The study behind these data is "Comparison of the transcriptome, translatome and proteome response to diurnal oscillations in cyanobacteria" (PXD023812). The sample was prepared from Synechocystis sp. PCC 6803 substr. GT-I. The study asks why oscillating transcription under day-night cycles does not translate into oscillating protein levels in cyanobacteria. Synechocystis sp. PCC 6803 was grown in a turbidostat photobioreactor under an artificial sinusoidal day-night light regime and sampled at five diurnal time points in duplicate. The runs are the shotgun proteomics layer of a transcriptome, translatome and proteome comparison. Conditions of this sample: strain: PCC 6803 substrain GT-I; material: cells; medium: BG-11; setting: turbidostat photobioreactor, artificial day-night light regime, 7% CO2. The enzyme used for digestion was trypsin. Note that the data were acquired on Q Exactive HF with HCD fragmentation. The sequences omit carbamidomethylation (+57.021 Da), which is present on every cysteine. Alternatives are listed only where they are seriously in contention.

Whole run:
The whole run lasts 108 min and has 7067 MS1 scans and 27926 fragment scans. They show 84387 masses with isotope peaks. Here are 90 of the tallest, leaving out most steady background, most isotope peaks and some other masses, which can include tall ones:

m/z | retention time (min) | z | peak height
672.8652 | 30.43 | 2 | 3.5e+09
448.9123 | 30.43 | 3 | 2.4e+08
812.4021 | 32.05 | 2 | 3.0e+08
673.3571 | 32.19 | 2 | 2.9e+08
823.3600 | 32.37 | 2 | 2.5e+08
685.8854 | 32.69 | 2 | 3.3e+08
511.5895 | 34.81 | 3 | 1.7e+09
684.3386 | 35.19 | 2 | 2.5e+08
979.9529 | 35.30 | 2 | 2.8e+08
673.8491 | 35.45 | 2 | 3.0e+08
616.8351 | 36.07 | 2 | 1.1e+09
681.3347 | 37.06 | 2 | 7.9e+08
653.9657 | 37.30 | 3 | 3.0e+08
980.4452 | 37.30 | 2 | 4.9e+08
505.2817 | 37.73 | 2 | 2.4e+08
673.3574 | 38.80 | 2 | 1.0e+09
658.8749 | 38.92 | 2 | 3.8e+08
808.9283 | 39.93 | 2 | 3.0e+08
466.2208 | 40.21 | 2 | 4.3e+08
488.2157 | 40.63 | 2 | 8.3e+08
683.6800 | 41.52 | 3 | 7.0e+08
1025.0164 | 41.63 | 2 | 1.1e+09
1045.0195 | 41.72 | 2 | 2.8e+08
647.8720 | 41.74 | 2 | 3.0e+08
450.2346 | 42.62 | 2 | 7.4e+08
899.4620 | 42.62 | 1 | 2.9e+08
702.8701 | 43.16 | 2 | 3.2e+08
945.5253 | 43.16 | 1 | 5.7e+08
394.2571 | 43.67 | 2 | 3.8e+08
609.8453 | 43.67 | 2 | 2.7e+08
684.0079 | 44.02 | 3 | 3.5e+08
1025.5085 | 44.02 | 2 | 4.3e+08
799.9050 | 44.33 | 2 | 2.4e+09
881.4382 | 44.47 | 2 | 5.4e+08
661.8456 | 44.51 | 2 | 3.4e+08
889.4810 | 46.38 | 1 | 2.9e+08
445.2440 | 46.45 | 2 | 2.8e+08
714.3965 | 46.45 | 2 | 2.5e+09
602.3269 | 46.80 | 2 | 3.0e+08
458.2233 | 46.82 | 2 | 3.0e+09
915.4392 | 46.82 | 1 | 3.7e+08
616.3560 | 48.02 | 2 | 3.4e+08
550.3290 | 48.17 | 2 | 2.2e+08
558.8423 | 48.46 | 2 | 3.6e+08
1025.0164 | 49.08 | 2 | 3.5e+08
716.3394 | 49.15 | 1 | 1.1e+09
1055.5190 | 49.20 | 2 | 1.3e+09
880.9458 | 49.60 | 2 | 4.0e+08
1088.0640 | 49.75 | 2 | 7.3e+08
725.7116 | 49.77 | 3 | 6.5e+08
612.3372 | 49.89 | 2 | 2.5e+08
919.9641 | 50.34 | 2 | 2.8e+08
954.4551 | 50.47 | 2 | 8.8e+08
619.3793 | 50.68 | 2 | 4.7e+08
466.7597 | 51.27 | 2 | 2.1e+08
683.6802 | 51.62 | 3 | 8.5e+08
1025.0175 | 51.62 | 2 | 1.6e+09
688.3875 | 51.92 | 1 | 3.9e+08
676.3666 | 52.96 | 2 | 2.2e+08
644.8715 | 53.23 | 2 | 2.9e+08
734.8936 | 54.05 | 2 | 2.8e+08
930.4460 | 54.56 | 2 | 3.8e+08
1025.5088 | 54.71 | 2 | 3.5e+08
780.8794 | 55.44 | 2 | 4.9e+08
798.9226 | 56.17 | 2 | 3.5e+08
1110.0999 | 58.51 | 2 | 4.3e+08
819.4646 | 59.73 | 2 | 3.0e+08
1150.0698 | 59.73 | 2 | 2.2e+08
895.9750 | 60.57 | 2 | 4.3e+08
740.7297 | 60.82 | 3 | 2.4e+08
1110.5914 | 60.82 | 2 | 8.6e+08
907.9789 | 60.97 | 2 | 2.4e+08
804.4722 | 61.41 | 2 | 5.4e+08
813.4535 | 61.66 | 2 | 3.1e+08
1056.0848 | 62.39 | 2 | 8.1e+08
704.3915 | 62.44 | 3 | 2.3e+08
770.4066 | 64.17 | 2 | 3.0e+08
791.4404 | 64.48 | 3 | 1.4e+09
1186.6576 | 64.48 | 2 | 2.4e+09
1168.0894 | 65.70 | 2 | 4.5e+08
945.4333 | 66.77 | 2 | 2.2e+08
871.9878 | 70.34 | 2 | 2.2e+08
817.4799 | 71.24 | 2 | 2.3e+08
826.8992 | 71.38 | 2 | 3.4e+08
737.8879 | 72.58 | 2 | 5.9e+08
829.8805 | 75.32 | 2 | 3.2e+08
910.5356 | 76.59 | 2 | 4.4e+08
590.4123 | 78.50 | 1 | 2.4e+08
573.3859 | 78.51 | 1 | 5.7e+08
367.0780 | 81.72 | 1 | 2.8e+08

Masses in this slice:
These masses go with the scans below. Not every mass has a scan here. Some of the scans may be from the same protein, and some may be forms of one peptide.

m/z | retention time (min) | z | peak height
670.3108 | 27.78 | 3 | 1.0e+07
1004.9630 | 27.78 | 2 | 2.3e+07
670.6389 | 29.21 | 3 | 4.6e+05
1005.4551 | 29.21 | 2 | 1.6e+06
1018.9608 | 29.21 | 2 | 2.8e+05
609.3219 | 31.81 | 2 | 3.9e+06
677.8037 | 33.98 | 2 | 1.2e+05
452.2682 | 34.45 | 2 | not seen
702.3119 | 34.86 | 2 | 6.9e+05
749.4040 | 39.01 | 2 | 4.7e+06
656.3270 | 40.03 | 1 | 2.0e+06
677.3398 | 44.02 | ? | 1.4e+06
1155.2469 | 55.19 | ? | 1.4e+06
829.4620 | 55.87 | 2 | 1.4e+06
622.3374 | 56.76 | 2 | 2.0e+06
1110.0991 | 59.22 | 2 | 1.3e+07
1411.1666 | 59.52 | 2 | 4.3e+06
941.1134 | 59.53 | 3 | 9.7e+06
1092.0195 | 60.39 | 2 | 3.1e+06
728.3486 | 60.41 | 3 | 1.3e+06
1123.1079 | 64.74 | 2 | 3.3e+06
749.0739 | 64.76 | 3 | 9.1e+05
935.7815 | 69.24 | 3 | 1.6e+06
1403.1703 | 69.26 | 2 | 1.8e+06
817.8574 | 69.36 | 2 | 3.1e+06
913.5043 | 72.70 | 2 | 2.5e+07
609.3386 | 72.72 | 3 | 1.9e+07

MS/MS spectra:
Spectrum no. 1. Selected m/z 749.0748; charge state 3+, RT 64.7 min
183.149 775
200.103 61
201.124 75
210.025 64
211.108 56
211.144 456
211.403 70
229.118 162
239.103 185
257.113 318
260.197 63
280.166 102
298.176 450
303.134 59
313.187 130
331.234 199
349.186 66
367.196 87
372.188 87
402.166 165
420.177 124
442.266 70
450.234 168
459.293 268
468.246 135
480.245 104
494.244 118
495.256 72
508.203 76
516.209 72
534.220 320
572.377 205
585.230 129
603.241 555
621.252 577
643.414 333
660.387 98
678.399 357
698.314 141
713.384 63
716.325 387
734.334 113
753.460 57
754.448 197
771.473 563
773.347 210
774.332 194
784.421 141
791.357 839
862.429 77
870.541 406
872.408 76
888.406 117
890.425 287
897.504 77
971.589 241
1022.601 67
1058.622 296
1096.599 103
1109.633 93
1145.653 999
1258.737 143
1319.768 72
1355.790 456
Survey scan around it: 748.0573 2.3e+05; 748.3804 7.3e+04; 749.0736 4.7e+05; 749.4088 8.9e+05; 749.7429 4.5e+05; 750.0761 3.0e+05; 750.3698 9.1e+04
What each peak is: 260.20 y(2) +IK, 331.23 y(3) +A, 459.29 y(4) +Q, 572.38 y(5) +I, 643.41 y(6) +A, 771.47 y(7) +Q, 870.54 y(8) +V, 971.59 y(9) +T, 1058.62 y(10) +S, 1145.65 y(11) +S, 1258.74 y(12) +I, 1355.79 y(13) +P, 678.40 y(13)++, 257.11 b(2) +(+26)-ET, 420.18 b(3) +Y, 534.22 b(4) +N, 621.25 b(5) +S, 734.33 b(6) +L, 791.36 b(7) +G, 890.43 b(8) +V, 442.27 y(4)-NH3, 754.45 y(7)-NH3, 239.10 b(2)-H2O, 402.17 b(3)-H2O, 516.21 b(4)-H2O, 603.24 b(5)-H2O, 716.33 b(6)-H2O, 773.35 b(7)-H2O, 774.33 b(7)-NH3, 872.41 b(8)-H2O, 229.12 a(2), 862.43 a(8), 183.15 internal-PI-CO, 200.10 internal-QA, 201.12 internal-SL, 211.14 internal-PI, 280.17 internal-PIS-H2O, 298.18 internal-PIS, 313.19 internal-QAI, 372.19 internal-NSLG
First choice: (+26)-ETYNSLGVPISSTVQAIQAIK
Certainty: 0.85
Other contenders: none of these, 0.15

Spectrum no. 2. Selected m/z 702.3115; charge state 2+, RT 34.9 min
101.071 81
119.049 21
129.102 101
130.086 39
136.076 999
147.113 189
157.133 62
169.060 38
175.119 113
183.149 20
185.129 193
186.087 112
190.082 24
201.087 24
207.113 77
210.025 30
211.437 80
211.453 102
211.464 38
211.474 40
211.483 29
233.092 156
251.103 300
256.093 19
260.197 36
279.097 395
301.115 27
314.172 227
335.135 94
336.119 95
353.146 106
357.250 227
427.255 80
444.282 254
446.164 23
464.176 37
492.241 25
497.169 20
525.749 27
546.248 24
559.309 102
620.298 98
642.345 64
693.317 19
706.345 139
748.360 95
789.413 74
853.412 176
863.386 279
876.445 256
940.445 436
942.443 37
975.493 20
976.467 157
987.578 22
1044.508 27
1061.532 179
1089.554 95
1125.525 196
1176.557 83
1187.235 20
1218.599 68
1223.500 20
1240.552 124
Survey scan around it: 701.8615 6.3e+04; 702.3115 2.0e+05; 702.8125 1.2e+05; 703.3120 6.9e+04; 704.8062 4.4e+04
What each peak is: 147.11 y(1) +K, 260.20 y(2) +L, 357.25 y(3) +P, 444.28 y(4) +S, 559.31 y(5) +D, 706.35 y(6) +M(ox), 853.41 y(7) +F, 940.45 y(8) +S, 1125.53 y(10) +GQ, 1240.55 y(11) +N(deam), 279.10 b(2) +YN(deam), 336.12 b(3) +G, 464.18 b(4) +Q, 129.10 y(1)-H2O, 130.09 y(1)-NH3, 427.26 y(4)-NH3, 642.35 y(6)-CH4SO, 789.41 y(7)-CH4SO, 876.45 y(8)-CH4SO, 525.75 y(9)-H2O++, 1061.53 y(10)-CH4SO, 1176.56 y(11)-CH4SO, 446.16 b(4)-H2O, 251.10 a(2), 186.09 internal-GQ, 301.12 internal-N(deam)GQ, 497.17 internal-SFM(ox)D, 101.07 immonium Q, 136.08 immonium Y
First choice: YN(deam)GQSFM(ox)DSPLK
Certainty: 0.99
Other contenders: n/a

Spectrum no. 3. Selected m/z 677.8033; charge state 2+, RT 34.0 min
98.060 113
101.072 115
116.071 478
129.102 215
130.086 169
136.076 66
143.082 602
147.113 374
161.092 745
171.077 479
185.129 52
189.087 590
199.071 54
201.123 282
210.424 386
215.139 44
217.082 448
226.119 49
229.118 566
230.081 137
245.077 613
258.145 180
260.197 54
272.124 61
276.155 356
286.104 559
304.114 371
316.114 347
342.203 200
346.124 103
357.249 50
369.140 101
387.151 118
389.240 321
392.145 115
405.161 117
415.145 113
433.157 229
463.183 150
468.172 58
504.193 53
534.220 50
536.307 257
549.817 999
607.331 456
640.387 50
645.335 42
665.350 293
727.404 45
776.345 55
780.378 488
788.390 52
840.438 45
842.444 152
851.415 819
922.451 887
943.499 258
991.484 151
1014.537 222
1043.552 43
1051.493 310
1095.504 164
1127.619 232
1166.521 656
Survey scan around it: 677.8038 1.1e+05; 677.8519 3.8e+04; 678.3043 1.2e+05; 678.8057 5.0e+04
What each peak is: 147.11 y(1) +K, 276.16 y(2) +E, 389.24 y(3) +I, 536.31 y(4) +F, 665.35 y(5) +E, 780.38 y(6) +D, 851.42 y(7) +A, 922.45 y(8) +A, 1051.49 y(9) +E, 1166.52 y(10) +D, 189.09 b(2) +ST, 304.11 b(3) +D, 433.16 b(4) +E, 504.19 b(5) +A, 129.10 y(1)-H2O, 130.09 y(1)-NH3, 258.15 y(2)-H2O, 171.08 b(2)-H2O, 286.10 b(3)-H2O, 415.15 b(4)-H2O, 161.09 a(2), 405.16 a(4), 143.08 internal-AA, 199.07 internal-TD-H2O, 217.08 internal-TD, 245.08 internal-DE, 272.12 internal-EAA, 316.11 internal-DEA, 346.12 internal-TDE, 387.15 internal-DEAA, 392.15 internal-DEF, 463.18 internal-ADEF
First choice: STDEAADEFIEK
Certainty: 0.99
Other contenders: n/a

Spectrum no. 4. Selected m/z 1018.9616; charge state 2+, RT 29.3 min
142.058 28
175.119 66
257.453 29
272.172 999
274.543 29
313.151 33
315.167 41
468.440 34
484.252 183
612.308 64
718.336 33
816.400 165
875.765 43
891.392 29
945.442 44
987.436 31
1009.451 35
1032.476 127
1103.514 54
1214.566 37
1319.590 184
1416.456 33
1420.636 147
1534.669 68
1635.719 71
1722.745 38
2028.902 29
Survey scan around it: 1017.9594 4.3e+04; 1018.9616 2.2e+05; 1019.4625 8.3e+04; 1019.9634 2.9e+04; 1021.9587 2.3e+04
What each peak is: 175.12 y(1) +R, 272.17 y(2) +P, 484.25 y(4) +PD, 612.31 y(5) +Q, 816.40 y(7) +GF, 945.44 y(8) +E, 1032.48 y(9) +S, 1103.51 y(10) +A, 1319.59 y(12) +S(fo)T, 1420.64 y(13) +T, 1534.67 y(14) +N, 1635.72 y(15) +T, 1722.75 y(16) +S, 315.17 b(4), 718.34 b(8), 987.44 b(11)-H2O
First choice: AAATSTNTS(fo)TASEGFQPDPR
Certainty: 0.50
Other contenders: AAATSTNTST(fo)ASEGFQPDPR, 0.35
Positional isomers that this scan does not fully resolve.

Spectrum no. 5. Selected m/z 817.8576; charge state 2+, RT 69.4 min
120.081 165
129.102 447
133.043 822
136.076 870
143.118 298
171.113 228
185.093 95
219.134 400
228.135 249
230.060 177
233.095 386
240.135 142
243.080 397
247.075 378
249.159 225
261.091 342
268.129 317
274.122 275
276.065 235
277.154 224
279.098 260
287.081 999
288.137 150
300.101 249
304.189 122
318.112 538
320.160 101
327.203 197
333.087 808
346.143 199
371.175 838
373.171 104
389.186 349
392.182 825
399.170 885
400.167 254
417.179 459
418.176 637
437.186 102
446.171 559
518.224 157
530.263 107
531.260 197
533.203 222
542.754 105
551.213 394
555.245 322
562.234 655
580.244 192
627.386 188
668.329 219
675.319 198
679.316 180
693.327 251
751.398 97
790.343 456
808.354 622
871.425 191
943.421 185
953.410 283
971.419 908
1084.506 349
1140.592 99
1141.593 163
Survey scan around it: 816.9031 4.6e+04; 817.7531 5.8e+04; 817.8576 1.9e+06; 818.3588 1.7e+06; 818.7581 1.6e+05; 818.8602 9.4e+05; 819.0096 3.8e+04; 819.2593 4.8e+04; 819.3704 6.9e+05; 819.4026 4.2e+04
What each peak is: 219.13 y(2) +LS, 551.21 y(5) +CS(fo)G, 261.09 b(2) +EM, 318.11 b(3) +G, 417.18 b(4) +V, 580.24 b(5) +Y, 693.33 b(6) +L, 808.35 b(7) +D, 971.42 b(8) +Y, 1084.51 b(9) +I, 373.17 y(4)-H2O, 533.20 y(5)-H2O, 243.08 b(2)-H2O, 300.10 b(3)-H2O, 399.17 b(4)-H2O, 562.23 b(5)-H2O, 675.32 b(6)-H2O, 790.34 b(7)-H2O, 953.41 b(8)-H2O, 233.10 a(2), 389.19 a(4), 943.42 a(8), 143.12 internal-GL-CO, 171.11 internal-GL, 249.16 internal-YL-CO, 274.12 internal-IC, 276.07 internal-CS(fo), 277.15 internal-YL, 279.10 internal-DY, 288.14 internal-MGV, 320.16 internal-GVY, 333.09 internal-CS(fo)G, 392.18 internal-YLD, 437.19 internal-YIC, 446.17 internal-ICS(fo)G, 555.25 internal-YLDY, 133.04 immonium C(cam), 136.08 immonium Y
First choice: EMGVYLDYICS(fo)GLS
Certainty: 0.85
Other contenders: EMGVYLDYICSGLS(fo), 0.05
Positional isomers that this scan does not fully resolve.

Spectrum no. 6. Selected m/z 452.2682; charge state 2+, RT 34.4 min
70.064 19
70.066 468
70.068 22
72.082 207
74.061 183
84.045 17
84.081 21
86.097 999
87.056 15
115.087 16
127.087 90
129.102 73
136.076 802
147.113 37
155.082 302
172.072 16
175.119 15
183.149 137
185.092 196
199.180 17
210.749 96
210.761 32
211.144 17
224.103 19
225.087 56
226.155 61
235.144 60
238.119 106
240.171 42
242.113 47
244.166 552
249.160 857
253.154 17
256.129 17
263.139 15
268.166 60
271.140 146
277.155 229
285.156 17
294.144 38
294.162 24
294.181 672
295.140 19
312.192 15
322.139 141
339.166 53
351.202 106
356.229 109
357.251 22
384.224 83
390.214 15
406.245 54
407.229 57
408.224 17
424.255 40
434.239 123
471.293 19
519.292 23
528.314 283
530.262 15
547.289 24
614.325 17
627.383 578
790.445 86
What each peak is: 147.11 y(1) +K, 244.17 y(2) +P, 357.25 y(3) +L, 471.29 y(4) +N, 528.31 y(5) +G, 627.38 y(6) +V, 790.45 y(7) +Y, 277.16 b(2) +LY, 547.29 b(5) +VGN, 129.10 y(1)-H2O, 226.16 y(2)-H2O, 530.26 b(5)-NH3, 249.16 a(2), 519.29 a(5), 172.07 internal-GN, 183.15 internal-LP-CO, 211.14 internal-LP, 235.14 internal-YV-CO, 263.14 internal-YV, 271.14 internal-VGN, 285.16 internal-GNL, 384.22 internal-VGNL, 70.07 immonium P, 72.08 immonium V, 84.08 immonium K-NH3, 86.10 immonium L/I, 87.06 immonium N, 136.08 immonium Y
First choice: LYVGNLPK
Certainty: 0.99
Other contenders: n/a

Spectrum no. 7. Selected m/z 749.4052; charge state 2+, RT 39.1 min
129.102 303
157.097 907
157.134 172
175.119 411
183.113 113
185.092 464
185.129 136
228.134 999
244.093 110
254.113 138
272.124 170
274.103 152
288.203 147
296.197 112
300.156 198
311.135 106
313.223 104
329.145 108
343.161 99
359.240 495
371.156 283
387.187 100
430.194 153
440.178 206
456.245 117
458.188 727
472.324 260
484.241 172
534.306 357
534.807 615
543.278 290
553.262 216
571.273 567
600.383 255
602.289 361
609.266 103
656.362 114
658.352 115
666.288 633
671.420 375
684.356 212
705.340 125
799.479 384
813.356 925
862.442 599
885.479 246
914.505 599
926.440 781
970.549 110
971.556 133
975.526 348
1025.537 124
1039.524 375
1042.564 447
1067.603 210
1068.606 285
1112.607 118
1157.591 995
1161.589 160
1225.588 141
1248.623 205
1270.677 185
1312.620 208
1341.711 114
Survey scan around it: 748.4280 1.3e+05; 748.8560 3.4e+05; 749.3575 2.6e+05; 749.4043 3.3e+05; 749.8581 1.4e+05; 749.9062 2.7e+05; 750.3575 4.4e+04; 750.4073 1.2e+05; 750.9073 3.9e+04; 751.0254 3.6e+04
What each peak is: 175.12 y(1) +R, 288.20 y(2) +I, 359.24 y(3) +A, 472.32 y(4) +I, 600.38 y(5) +Q, 671.42 y(6) +A, 799.48 y(7) +Q, 914.51 y(8) +D, 1042.56 y(9) +Q, 1157.59 y(10) +D, 1270.68 y(11) +L, 1341.71 y(12) +A, 157.10 b(2) +GV, 228.13 b(3) +A, 456.25 b(5) +LD, 1025.54 y(9)-NH3, 129.10 a(2), 300.16 internal-ALD
First choice: GVALDQDQAQIAIR
Certainty: 0.99
Other contenders: n/a
Probable second peptide in the scan: SPSGEIIFGGETM(ox)R, charge 2, m/z 748.86; its peaks: 185.09 b(2), 272.12 b(3), 329.15 b(4), 458.19 b(5), 571.27 b(6), 609.27 y(5), 666.29 y(6), 684.36 b(7), 813.36 y(7), 926.44 y(8), 1039.52 y(9), 1225.59 y(11), 1312.62 y(12)

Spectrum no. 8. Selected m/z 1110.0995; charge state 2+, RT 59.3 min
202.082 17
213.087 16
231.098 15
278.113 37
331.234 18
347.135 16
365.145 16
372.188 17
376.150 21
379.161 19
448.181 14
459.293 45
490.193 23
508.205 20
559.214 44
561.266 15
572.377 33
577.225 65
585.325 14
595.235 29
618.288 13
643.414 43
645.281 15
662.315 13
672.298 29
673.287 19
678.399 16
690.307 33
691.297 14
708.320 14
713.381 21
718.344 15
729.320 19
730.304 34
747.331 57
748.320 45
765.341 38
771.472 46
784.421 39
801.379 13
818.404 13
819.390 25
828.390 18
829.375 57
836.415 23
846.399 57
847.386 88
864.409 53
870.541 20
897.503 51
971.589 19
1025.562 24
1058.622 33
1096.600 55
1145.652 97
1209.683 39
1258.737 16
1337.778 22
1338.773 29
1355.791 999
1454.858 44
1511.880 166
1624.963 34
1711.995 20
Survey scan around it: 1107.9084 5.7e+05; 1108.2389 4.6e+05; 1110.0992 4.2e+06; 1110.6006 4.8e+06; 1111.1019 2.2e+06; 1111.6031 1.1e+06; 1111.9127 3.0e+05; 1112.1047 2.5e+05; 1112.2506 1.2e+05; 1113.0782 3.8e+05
Against scan 1, the neutral mass is about 26.02 Da lighter. The peaks in common include scan 1's y(7), y(8), y(9), y(10), y(11), y(12), y(13) and y(13)++. Moved by the same mass: scan 1's b(2) to 231.10, b(4) to 508.21, b(5) to 595.24, b(6) to 708.32, b(7) to 765.34.
What each peak is: 331.23 y(3) +AIK, 459.29 y(4) +Q, 572.38 y(5) +I, 643.41 y(6) +A, 771.47 y(7) +Q, 870.54 y(8) +V, 971.59 y(9) +T, 1058.62 y(10) +S, 1145.65 y(11) +S, 1258.74 y(12) +I, 1355.79 y(13) +P, 678.40 y(13)++, 1454.86 y(14) +V, 1511.88 y(15) +G, 1624.96 y(16) +L, 1712.00 y(17) +S, 231.10 b(2) +ET, 508.21 b(4) +YN, 595.24 b(5) +S, 708.32 b(6) +L, 765.34 b(7) +G, 864.41 b(8) +V, 1337.78 y(13)-H2O, 1338.77 y(13)-NH3, 213.09 b(2)-H2O, 376.15 b(3)-H2O, 490.19 b(4)-H2O, 577.23 b(5)-H2O, 690.31 b(6)-H2O, 691.30 b(6)-NH3, 747.33 b(7)-H2O, 748.32 b(7)-NH3, 846.40 b(8)-H2O, 847.39 b(8)-NH3, 836.42 a(8), 202.08 internal-NS, 278.11 internal-YN, 347.14 internal-YNS-H2O, 365.15 internal-YNS, 372.19 internal-NSLG, 379.16 internal-TYN, 585.33 internal-PISSTV
First choice: ETYNSLGVPISSTVQAIQAIK
Certainty: 0.99
Other contenders: n/a

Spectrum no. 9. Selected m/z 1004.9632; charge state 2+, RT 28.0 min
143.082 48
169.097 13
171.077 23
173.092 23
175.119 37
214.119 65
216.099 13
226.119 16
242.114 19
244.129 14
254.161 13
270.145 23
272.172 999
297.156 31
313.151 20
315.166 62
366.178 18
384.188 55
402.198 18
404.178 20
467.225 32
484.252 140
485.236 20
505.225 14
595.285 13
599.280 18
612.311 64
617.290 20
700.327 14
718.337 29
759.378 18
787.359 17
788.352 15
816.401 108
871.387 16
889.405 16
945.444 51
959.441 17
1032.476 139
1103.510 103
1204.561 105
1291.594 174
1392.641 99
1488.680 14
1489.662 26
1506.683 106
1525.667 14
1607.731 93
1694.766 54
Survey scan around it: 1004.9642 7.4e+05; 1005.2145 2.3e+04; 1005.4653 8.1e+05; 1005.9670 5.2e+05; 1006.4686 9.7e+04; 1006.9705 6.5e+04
What each peak is: 175.12 y(1) +R, 272.17 y(2) +P, 484.25 y(4) +PD, 612.31 y(5) +Q, 759.38 y(6) +F, 816.40 y(7) +G, 945.44 y(8) +E, 1032.48 y(9) +S, 1103.51 y(10) +A, 1204.56 y(11) +T, 1291.59 y(12) +S, 1392.64 y(13) +T, 1506.68 y(14) +N, 1607.73 y(15) +T, 1694.77 y(16) +S, 143.08 b(2) +AA, 214.12 b(3) +A, 315.17 b(4) +T, 402.20 b(5) +S, 617.29 b(7) +TN, 718.34 b(8) +T, 1525.67 b(16), 254.16 y(2)-H2O, 467.23 y(4)-NH3, 595.29 y(5)-NH3, 1488.68 y(14)-H2O, 1489.66 y(14)-NH3, 297.16 b(4)-H2O, 384.19 b(5)-H2O, 485.24 b(6)-H2O, 599.28 b(7)-H2O, 700.33 b(8)-H2O, 787.36 b(9)-H2O, 959.44 b(11)-H2O, 173.09 internal-AT, 216.10 internal-TN, 226.12 internal-QP, 244.13 internal-AAT, 404.18 internal-TSTN
First choice: AAATSTNTSTASEGFQPDPR
Certainty: 0.99
Other contenders: n/a

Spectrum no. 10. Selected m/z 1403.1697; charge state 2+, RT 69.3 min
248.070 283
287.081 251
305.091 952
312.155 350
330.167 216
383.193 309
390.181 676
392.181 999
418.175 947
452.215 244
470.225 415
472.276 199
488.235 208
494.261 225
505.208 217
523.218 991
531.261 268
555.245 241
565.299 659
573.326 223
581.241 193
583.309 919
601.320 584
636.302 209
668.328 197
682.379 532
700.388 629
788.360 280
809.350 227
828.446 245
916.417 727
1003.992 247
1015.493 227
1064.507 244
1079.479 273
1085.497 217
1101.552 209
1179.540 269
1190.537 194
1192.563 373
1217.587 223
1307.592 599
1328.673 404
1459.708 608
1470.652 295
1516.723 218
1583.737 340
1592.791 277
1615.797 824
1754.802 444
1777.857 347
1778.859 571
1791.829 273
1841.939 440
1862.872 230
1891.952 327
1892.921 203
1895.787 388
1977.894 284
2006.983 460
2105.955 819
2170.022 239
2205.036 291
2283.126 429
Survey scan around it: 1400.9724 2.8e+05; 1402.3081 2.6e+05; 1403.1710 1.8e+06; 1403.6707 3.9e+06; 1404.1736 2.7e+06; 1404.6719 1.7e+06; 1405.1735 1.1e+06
What each peak is: 523.22 y(5), 636.30 y(6) +I, 1190.54 y(10), 1791.83 y(16), 1862.87 y(17) +A, 1977.89 y(18) +D, 2105.96 y(20) +GA, 2205.04 y(21) +V, 330.17 b(3) +EVT, 488.24 b(5) +AS, 601.32 b(6) +L, 700.39 b(7) +V, 828.45 b(9) +GA, 1328.67 b(14), 1459.71 b(15) +M, 1516.72 b(16) +G, 1615.80 b(17) +V, 1778.86 b(18) +Y, 1891.95 b(19) +L, 2006.98 b(20) +D, 1003.99 b(20)++, 2170.02 b(21) +Y, 2283.13 b(22) +I, 505.21 y(5)-H2O, 312.16 b(3)-H2O, 383.19 b(4)-H2O, 470.23 b(5)-H2O, 583.31 b(6)-H2O, 682.38 b(7)-H2O, 573.33 a(6), 248.07 internal-CS, 287.08 internal-CSG-H2O, 305.09 internal-CSG, 392.18 internal-YLD, 418.18 internal-ICSG, 555.25 internal-YLDY
First choice: EVTASLVGADAGKEMGVYLDYICSGLS
Certainty: 0.99
Other contenders: n/a

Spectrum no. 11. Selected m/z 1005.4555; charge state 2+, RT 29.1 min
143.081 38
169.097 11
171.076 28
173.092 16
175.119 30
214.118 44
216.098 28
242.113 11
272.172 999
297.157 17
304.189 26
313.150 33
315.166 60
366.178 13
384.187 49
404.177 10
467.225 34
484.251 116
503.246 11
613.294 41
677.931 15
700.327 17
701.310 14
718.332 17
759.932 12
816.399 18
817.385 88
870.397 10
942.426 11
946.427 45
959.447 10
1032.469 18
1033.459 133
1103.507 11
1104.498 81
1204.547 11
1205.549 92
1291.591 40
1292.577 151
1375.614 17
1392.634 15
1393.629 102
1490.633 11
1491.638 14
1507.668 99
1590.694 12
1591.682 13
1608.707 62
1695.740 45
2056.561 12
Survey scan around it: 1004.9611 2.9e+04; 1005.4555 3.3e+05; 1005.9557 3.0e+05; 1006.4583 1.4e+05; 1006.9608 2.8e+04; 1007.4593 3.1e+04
Compared with scan 9, this peptide measures about 0.98 Da heavier. Recurring here: that scan's b(2), b(3), b(4), b(8), y(1), y(2) and y(4). Shifted by that mass: scan 9's y(5) to 613.29, y(7) to 817.39, y(8) to 946.43, y(9) to 1033.46, y(10) to 1104.50.
What each peak is: 175.12 y(1) +R, 272.17 y(2) +P, 484.25 y(4) +PD, 613.29 y(5) +Q(deam), 817.39 y(7) +GF, 946.43 y(8) +E, 1033.46 y(9) +S, 1104.50 y(10) +A, 1205.55 y(11) +T, 1292.58 y(12) +S, 1393.63 y(13) +T, 1507.67 y(14) +N, 1608.71 y(15) +T, 1695.74 y(16) +S, 143.08 b(2) +AA, 214.12 b(3) +A, 315.17 b(4) +T, 503.25 b(6) +ST, 718.33 b(8) +NT, 467.23 y(4)-NH3, 1375.61 y(13)-H2O, 1490.63 y(14)-NH3, 1590.69 y(15)-H2O, 1591.68 y(15)-NH3, 297.16 b(4)-H2O, 384.19 b(5)-H2O, 700.33 b(8)-H2O, 701.31 b(8)-NH3, 959.45 b(11)-H2O, 173.09 internal-AT, 216.10 internal-TN, 404.18 internal-TSTN, 1491.64 y(14)-NH3 isotope
First choice: AAATSTNTSTASEGFQ(deam)PDPR
Certainty: 0.99
Other contenders: n/a

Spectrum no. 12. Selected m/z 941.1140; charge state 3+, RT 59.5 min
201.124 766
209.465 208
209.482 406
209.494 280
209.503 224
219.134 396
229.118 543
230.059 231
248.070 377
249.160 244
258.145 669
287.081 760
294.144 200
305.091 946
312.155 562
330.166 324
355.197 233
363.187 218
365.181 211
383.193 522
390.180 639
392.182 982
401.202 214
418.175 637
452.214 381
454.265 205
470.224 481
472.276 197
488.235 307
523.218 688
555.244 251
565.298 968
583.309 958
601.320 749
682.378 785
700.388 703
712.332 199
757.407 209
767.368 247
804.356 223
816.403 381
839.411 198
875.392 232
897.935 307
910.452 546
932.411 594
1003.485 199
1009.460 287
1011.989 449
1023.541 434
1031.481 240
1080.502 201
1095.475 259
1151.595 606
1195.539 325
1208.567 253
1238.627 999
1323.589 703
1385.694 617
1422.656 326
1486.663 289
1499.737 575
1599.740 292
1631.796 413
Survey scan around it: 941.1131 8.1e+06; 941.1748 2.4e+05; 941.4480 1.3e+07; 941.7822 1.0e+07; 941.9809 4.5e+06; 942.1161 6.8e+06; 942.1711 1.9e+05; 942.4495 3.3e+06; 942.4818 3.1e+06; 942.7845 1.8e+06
Compared with scan 10, the neutral mass is about 16.00 Da heavier. Recurring here: that scan's b(3), b(5), b(6), b(7) and y(5). Shifted by that mass, divided by the ion's charge: that scan's b(17) to 1631.80, b(20)++ to 1011.99.
What each peak is: 219.13 y(2) +LS, 363.19 y(4) +SG, 523.22 y(5) +C, 229.12 b(2) +EV, 330.17 b(3) +T, 401.20 b(4) +A, 488.24 b(5) +S, 601.32 b(6) +L, 700.39 b(7) +V, 757.41 b(8) +G, 1631.80 b(17), 816.40 b(17)++, 897.94 b(18)++ +Y, 1011.99 b(20)++ +LD, 258.15 y(3)-H2O, 1009.46 y(9)-H2O, 312.16 b(3)-H2O, 383.19 b(4)-H2O, 470.22 b(5)-H2O, 583.31 b(6)-H2O, 682.38 b(7)-H2O, 201.12 a(2), 287.08 internal-CSG-H2O, 305.09 internal-CSG, 392.18 internal-YLD, 418.18 internal-ICSG, 555.24 internal-YLDY
First choice: EVTASLVGADAGKEM(ox)GVYLDYICSGLS
Certainty: 0.99
Other contenders: n/a

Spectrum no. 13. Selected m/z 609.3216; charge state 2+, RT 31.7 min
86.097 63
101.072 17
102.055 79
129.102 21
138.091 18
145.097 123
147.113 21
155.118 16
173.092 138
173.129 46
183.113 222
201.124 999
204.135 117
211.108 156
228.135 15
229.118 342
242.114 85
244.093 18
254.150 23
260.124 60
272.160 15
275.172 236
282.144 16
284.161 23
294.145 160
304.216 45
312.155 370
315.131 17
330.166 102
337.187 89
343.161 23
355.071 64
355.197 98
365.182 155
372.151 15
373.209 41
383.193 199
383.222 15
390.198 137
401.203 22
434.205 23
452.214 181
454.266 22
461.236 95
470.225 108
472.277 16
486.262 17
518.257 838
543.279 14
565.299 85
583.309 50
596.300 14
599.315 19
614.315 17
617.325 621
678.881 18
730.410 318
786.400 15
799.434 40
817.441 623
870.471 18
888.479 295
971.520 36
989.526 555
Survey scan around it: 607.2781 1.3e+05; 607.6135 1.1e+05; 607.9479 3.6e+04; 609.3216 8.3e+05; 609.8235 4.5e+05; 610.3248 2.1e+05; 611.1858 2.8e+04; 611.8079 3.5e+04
Relative to scan 10, the neutral mass is about 1587.70 Da lighter. Shared peaks include scan 10's b(3). Moved by the same mass: scan 10's y(16) to 204.14 (y(2) here), y(17) to 275.17 (y(3) here), y(18) to 390.20 (y(4) here), y(20) to 518.26 (y(6) here), y(21) to 617.33 (y(7) here).
What each peak is: 147.11 y(1) +K, 204.14 y(2) +G, 275.17 y(3) +A, 390.20 y(4) +D, 461.24 y(5) +A, 518.26 y(6) +G, 617.33 y(7) +V, 730.41 y(8) +L, 817.44 y(9) +S, 888.48 y(10) +A, 989.53 y(11) +T, 229.12 b(2) +EV, 330.17 b(3) +T, 401.20 b(4) +A, 129.10 y(1)-H2O, 599.32 y(7)-H2O, 799.43 y(9)-H2O, 870.47 y(10)-H2O, 971.52 y(11)-H2O, 486.26 y(11)-H2O++, 211.11 b(2)-H2O, 312.16 b(3)-H2O, 383.19 b(4)-H2O, 470.23 b(5)-H2O, 583.31 b(6)-H2O, 102.06 a(1), 201.12 a(2), 373.21 a(4), 145.10 internal-TA-CO, 173.09 internal-TA, 228.14 internal-VGA, 242.11 internal-TAS-H2O, 244.09 internal-GAD, 254.15 internal-VTA-H2O, 260.12 internal-TAS, 272.16 internal-VTA, 315.13 internal-GADA, 343.16 internal-VGAD, 86.10 immonium L/I
First choice: EVTASLVGADAGK
Certainty: 0.99
Other contenders: n/a

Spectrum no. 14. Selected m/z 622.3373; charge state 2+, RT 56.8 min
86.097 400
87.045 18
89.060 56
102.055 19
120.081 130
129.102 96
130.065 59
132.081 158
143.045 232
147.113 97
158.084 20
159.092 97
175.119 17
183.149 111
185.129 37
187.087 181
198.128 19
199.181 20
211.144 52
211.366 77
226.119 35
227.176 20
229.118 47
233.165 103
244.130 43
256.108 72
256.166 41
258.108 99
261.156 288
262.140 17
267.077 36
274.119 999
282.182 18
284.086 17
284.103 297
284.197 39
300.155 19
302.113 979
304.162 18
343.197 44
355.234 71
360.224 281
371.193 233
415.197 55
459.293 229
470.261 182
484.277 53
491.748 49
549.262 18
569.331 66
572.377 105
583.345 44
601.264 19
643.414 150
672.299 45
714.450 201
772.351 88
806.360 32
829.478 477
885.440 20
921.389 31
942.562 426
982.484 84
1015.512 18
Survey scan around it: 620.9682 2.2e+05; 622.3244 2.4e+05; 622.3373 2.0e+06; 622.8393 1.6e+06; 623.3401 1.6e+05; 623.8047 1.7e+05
What each peak is: 147.11 y(1) +K, 261.16 y(2) +N, 360.22 y(3) +V, 459.29 y(4) +V, 572.38 y(5) +I, 643.41 y(6) +A, 714.45 y(7) +A, 829.48 y(8) +D, 942.56 y(9) +L, 302.11 b(2) +DW, 415.20 b(3) +L, 601.26 b(5) +DA, 672.30 b(6) +A, 129.10 y(1)-H2O, 244.13 y(2)-NH3, 343.20 y(3)-NH3, 284.10 b(2)-H2O, 274.12 a(2), 185.13 internal-AI, 229.12 internal-LD, 256.17 internal-AAI, 258.11 internal-DAA, 284.20 internal-AIV, 300.16 internal-LDA, 355.23 internal-AAIV, 371.19 internal-LDAA, 86.10 immonium L/I, 159.09 immonium W
First choice: DWLDAAIVVNK
Certainty: 0.99
Other contenders: n/a

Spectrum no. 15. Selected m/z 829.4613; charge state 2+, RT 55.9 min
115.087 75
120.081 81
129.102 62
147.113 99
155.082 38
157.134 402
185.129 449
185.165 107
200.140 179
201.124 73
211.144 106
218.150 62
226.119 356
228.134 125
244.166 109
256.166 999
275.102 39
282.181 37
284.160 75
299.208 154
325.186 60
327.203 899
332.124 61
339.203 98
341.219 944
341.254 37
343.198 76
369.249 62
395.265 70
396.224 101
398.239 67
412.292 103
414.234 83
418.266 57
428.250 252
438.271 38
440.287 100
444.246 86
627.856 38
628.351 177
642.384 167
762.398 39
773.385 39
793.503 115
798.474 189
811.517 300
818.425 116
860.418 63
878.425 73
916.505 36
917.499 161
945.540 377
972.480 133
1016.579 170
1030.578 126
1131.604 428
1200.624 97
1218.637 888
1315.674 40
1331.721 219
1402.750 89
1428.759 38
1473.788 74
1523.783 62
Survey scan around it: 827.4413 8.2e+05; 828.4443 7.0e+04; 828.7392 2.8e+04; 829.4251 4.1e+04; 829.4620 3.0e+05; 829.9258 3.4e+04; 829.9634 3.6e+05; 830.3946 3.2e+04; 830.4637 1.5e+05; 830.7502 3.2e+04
What each peak is: 147.11 y(1) +K, 244.17 y(2) +P, 341.22 y(3) +P, 428.25 y(4) +S, 642.38 y(6) +TL, 798.47 y(8) +GV, 945.54 y(9) +F, 1016.58 y(10) +A, 1131.60 y(11) +N(deam), 1218.64 y(12) +S, 1331.72 y(13) +L, 1402.75 y(14) +A, 1473.79 y(15) +A, 185.13 b(2) +AI, 256.17 b(3) +A, 327.20 b(4) +A, 440.29 b(5) +L, 129.10 y(1)-H2O, 1200.62 y(12)-H2O, 157.13 a(2), 299.21 a(4), 412.29 a(5), 201.12 internal-LS, 343.20 internal-AALS, 369.25 internal-IAAL, 120.08 immonium F
First choice: AIAALSN(deam)AFGVTLSPPK
Certainty: 0.99
Other contenders: n/a

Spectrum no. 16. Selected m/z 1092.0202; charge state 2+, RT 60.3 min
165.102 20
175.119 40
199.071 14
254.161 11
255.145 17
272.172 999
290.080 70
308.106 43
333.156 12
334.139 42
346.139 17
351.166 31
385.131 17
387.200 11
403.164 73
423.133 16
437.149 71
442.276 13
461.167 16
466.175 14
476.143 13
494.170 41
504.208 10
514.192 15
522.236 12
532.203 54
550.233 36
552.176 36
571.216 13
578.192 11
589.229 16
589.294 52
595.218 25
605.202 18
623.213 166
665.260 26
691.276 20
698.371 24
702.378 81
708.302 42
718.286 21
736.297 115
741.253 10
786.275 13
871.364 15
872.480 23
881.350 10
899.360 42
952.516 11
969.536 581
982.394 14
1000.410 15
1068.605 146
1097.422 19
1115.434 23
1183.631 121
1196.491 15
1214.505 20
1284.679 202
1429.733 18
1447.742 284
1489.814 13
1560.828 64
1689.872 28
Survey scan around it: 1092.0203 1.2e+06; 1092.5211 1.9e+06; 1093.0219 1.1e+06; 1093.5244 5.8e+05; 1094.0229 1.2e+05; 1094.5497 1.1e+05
What each peak is: 175.12 y(1) +R, 272.17 y(2) +P, 387.20 y(3) +D, 589.29 y(5) +TT, 702.38 y(6) +L, 872.48 y(8) +GI, 969.54 y(9) +P, 1068.61 y(10) +V, 1183.63 y(11) +D, 1284.68 y(12) +T, 1447.74 y(13) +Y, 1560.83 y(14) +I, 1689.87 y(15) +E, 334.14 b(3) +ADF, 494.17 b(4) +C, 623.21 b(5) +E, 736.30 b(6) +I, 899.36 b(7) +Y, 1000.41 b(8) +T, 1115.43 b(9) +D, 1214.51 b(10) +V, 254.16 y(2)-H2O, 255.15 y(2)-NH3, 952.52 y(9)-NH3, 1429.73 y(13)-H2O, 605.20 b(5)-H2O, 718.29 b(6)-H2O, 881.35 b(7)-H2O, 982.39 b(8)-H2O, 1097.42 b(9)-H2O, 1196.49 b(10)-H2O, 466.18 a(4), 595.22 a(5), 708.30 a(6), 871.36 a(7), 290.08 internal-CE, 308.11 internal-FC, 403.16 internal-CEI, 423.13 internal-DFC, 437.15 internal-FCE, 550.23 internal-FCEI, 552.18 internal-DFCE
First choice: ADFCEIYTDVPGILTTDPR
Certainty: 0.99
Other contenders: n/a

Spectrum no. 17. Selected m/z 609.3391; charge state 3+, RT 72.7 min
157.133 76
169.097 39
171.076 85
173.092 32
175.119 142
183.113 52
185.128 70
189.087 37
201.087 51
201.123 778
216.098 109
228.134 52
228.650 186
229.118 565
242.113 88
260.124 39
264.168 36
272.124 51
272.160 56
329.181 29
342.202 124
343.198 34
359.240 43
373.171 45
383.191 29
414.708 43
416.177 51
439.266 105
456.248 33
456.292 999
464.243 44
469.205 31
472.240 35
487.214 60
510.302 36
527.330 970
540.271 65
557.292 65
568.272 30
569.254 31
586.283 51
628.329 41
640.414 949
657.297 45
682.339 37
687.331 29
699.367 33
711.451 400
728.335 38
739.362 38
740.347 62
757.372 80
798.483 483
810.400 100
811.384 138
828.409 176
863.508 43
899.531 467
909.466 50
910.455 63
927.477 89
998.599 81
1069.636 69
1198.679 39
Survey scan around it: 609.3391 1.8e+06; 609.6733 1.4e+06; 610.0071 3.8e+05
What each peak is: 175.12 y(1) +R, 359.24 y(3) +AL, 456.29 y(4) +P, 228.65 y(4)++, 527.33 y(5) +A, 264.17 y(5)++, 640.41 y(6) +I, 711.45 y(7) +A, 798.48 y(8) +S, 899.53 y(9) +T, 998.60 y(10) +V, 1069.64 y(11) +A, 1198.68 y(12) +E, 229.12 b(2) +DL, 342.20 b(3) +L, 456.25 b(4) +N, 557.29 b(5) +T, 628.33 b(6) +A, 757.37 b(7) +E, 828.41 b(8) +A, 927.48 b(9) +V, 439.27 y(4)-NH3, 510.30 y(5)-NH3, 540.27 b(5)-NH3, 739.36 b(7)-H2O, 740.35 b(7)-NH3, 810.40 b(8)-H2O, 811.38 b(8)-NH3, 909.47 b(9)-H2O, 910.46 b(9)-NH3, 201.12 a(2), 157.13 internal-AI-CO, 169.10 internal-AP, 171.08 internal-TS-H2O, 173.09 internal-TA, 185.13 internal-AI, 189.09 internal-TS, 201.09 internal-AE, 216.10 internal-NT, 228.13 internal-LN, 242.11 internal-TSA-H2O, 260.12 internal-TSA, 272.12 internal-AEA, 272.16 internal-AVT, 329.18 internal-LNT, 343.20 internal-SAIA, 373.17 internal-TAEA, 416.18 internal-NTAE
First choice: DLLNTAEAVTSAIAPALR
Certainty: 0.99
Other contenders: n/a

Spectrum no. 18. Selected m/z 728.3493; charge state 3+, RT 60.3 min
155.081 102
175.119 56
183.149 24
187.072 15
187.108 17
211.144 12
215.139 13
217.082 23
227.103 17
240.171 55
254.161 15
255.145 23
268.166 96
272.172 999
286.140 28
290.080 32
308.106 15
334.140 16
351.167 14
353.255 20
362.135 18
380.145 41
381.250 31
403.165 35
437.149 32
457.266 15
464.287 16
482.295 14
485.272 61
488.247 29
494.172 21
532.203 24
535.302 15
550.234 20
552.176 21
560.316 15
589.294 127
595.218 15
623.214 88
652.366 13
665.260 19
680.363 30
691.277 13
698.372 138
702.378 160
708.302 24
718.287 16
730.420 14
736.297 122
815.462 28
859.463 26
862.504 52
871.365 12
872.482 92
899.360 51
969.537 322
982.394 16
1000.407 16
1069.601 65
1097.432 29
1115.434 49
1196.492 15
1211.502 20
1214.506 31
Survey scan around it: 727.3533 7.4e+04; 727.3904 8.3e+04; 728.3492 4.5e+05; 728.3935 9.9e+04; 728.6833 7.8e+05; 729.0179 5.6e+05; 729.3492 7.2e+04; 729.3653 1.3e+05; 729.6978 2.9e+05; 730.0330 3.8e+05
The same neutral mass as scan 16, at another charge and at about the same time. Shared peaks include scan 16's b(9), b(10), y(1), y(2), y(5), y(6), y(8) and y(9).
What each peak is: 175.12 y(1) +R, 272.17 y(2) +P, 488.25 y(4) +TD, 589.29 y(5) +T, 702.38 y(6) +L, 815.46 y(7) +I, 872.48 y(8) +G, 969.54 y(9) +P, 485.27 y(9)++, 187.07 b(2) +AD, 334.14 b(3) +F, 494.17 b(4) +C, 623.21 b(5) +E, 736.30 b(6) +I, 899.36 b(7) +Y, 1000.41 b(8) +T, 1115.43 b(9) +D, 1214.51 b(10) +V, 254.16 y(2)-H2O, 255.15 y(2)-NH3, 718.29 b(6)-H2O, 982.39 b(8)-H2O, 1097.43 b(9)-H2O, 1196.49 b(10)-H2O, 595.22 a(5), 708.30 a(6), 871.37 a(7), 155.08 internal-PG, 215.14 internal-LT, 217.08 internal-TD, 268.17 internal-PGI, 290.08 internal-CE, 308.11 internal-FC, 362.14 internal-YTD-H2O, 380.15 internal-YTD, 381.25 internal-PGIL, 403.17 internal-CEI, 437.15 internal-FCE, 482.30 internal-PGILT, 550.23 internal-FCEI, 552.18 internal-DFCE
First choice: ADFCEIYTDVPGILTTDPR
Certainty: 0.99
Other contenders: n/a

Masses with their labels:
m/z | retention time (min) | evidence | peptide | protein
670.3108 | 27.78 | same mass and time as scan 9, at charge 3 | AAATSTNTSTASEGFQPDPR | RNA-binding protein (Q55765)
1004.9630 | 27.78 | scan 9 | AAATSTNTSTASEGFQPDPR | RNA-binding protein (Q55765)
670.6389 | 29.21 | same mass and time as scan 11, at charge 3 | AAATSTNTSTASEGFQ(deam)PDPR | RNA-binding protein (Q55765)
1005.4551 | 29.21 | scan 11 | AAATSTNTSTASEGFQ(deam)PDPR | RNA-binding protein (Q55765)
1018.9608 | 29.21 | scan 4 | AAATSTNTS(fo)TASEGFQPDPR (site uncertain) | RNA-binding protein (Q55765)
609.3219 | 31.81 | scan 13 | EVTASLVGADAGK | apcB
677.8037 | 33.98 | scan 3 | STDEAADEFIEK | RNA-binding protein (Q55765)
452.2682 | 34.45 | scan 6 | LYVGNLPK | RNA-binding protein (Q55765)
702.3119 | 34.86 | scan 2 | YN(deam)GQSFM(ox)DSPLK | RNA-binding protein (Q55765)
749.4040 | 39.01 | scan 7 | GVALDQDQAQIAIR | lysC
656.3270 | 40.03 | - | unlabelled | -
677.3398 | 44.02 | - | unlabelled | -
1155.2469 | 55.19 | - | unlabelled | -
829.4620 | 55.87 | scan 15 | AIAALSN(deam)AFGVTLSPPK | lysC
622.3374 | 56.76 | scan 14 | DWLDAAIVVNK | lysC
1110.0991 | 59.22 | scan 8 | ETYNSLGVPISSTVQAIQAIK | apcB
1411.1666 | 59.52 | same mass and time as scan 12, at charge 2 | EVTASLVGADAGKEM(ox)GVYLDYICSGLS | apcB
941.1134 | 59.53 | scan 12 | EVTASLVGADAGKEM(ox)GVYLDYICSGLS | apcB
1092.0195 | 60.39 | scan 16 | ADFCEIYTDVPGILTTDPR | lysC
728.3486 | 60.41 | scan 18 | ADFCEIYTDVPGILTTDPR | lysC
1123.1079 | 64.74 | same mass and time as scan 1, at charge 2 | (+26)-ETYNSLGVPISSTVQAIQAIK | apcB
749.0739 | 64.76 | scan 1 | (+26)-ETYNSLGVPISSTVQAIQAIK | apcB
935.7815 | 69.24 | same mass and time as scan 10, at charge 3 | EVTASLVGADAGKEMGVYLDYICSGLS | apcB
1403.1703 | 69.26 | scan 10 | EVTASLVGADAGKEMGVYLDYICSGLS | apcB
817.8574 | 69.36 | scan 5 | EMGVYLDYICS(fo)GLS (site uncertain) | apcB
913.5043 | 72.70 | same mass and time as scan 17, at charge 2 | DLLNTAEAVTSAIAPALR | lysC
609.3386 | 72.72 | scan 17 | DLLNTAEAVTSAIAPALR | lysC

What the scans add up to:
- Scans 1, 5, 8, 10, 12 and 13: 4 peptides of Allophycocyanin beta chain (apcB, Q01952). These scans cover residues 114-161 of its 161 residues.
- Scans 2, 3, 4, 6, 9 and 11: 4 peptides of RNA-binding protein (slr0193, Q55765). These scans cover residues 5-12, 53-76 and 116-135 of its 151 residues.
- Scans 7, 14, 15, 16, 17 and 18: 5 peptides of aspartate kinase (lysC, P74569). These scans cover residues 168-186, 321-338, 408-424, 437-450 and 515-525 of its 600 residues.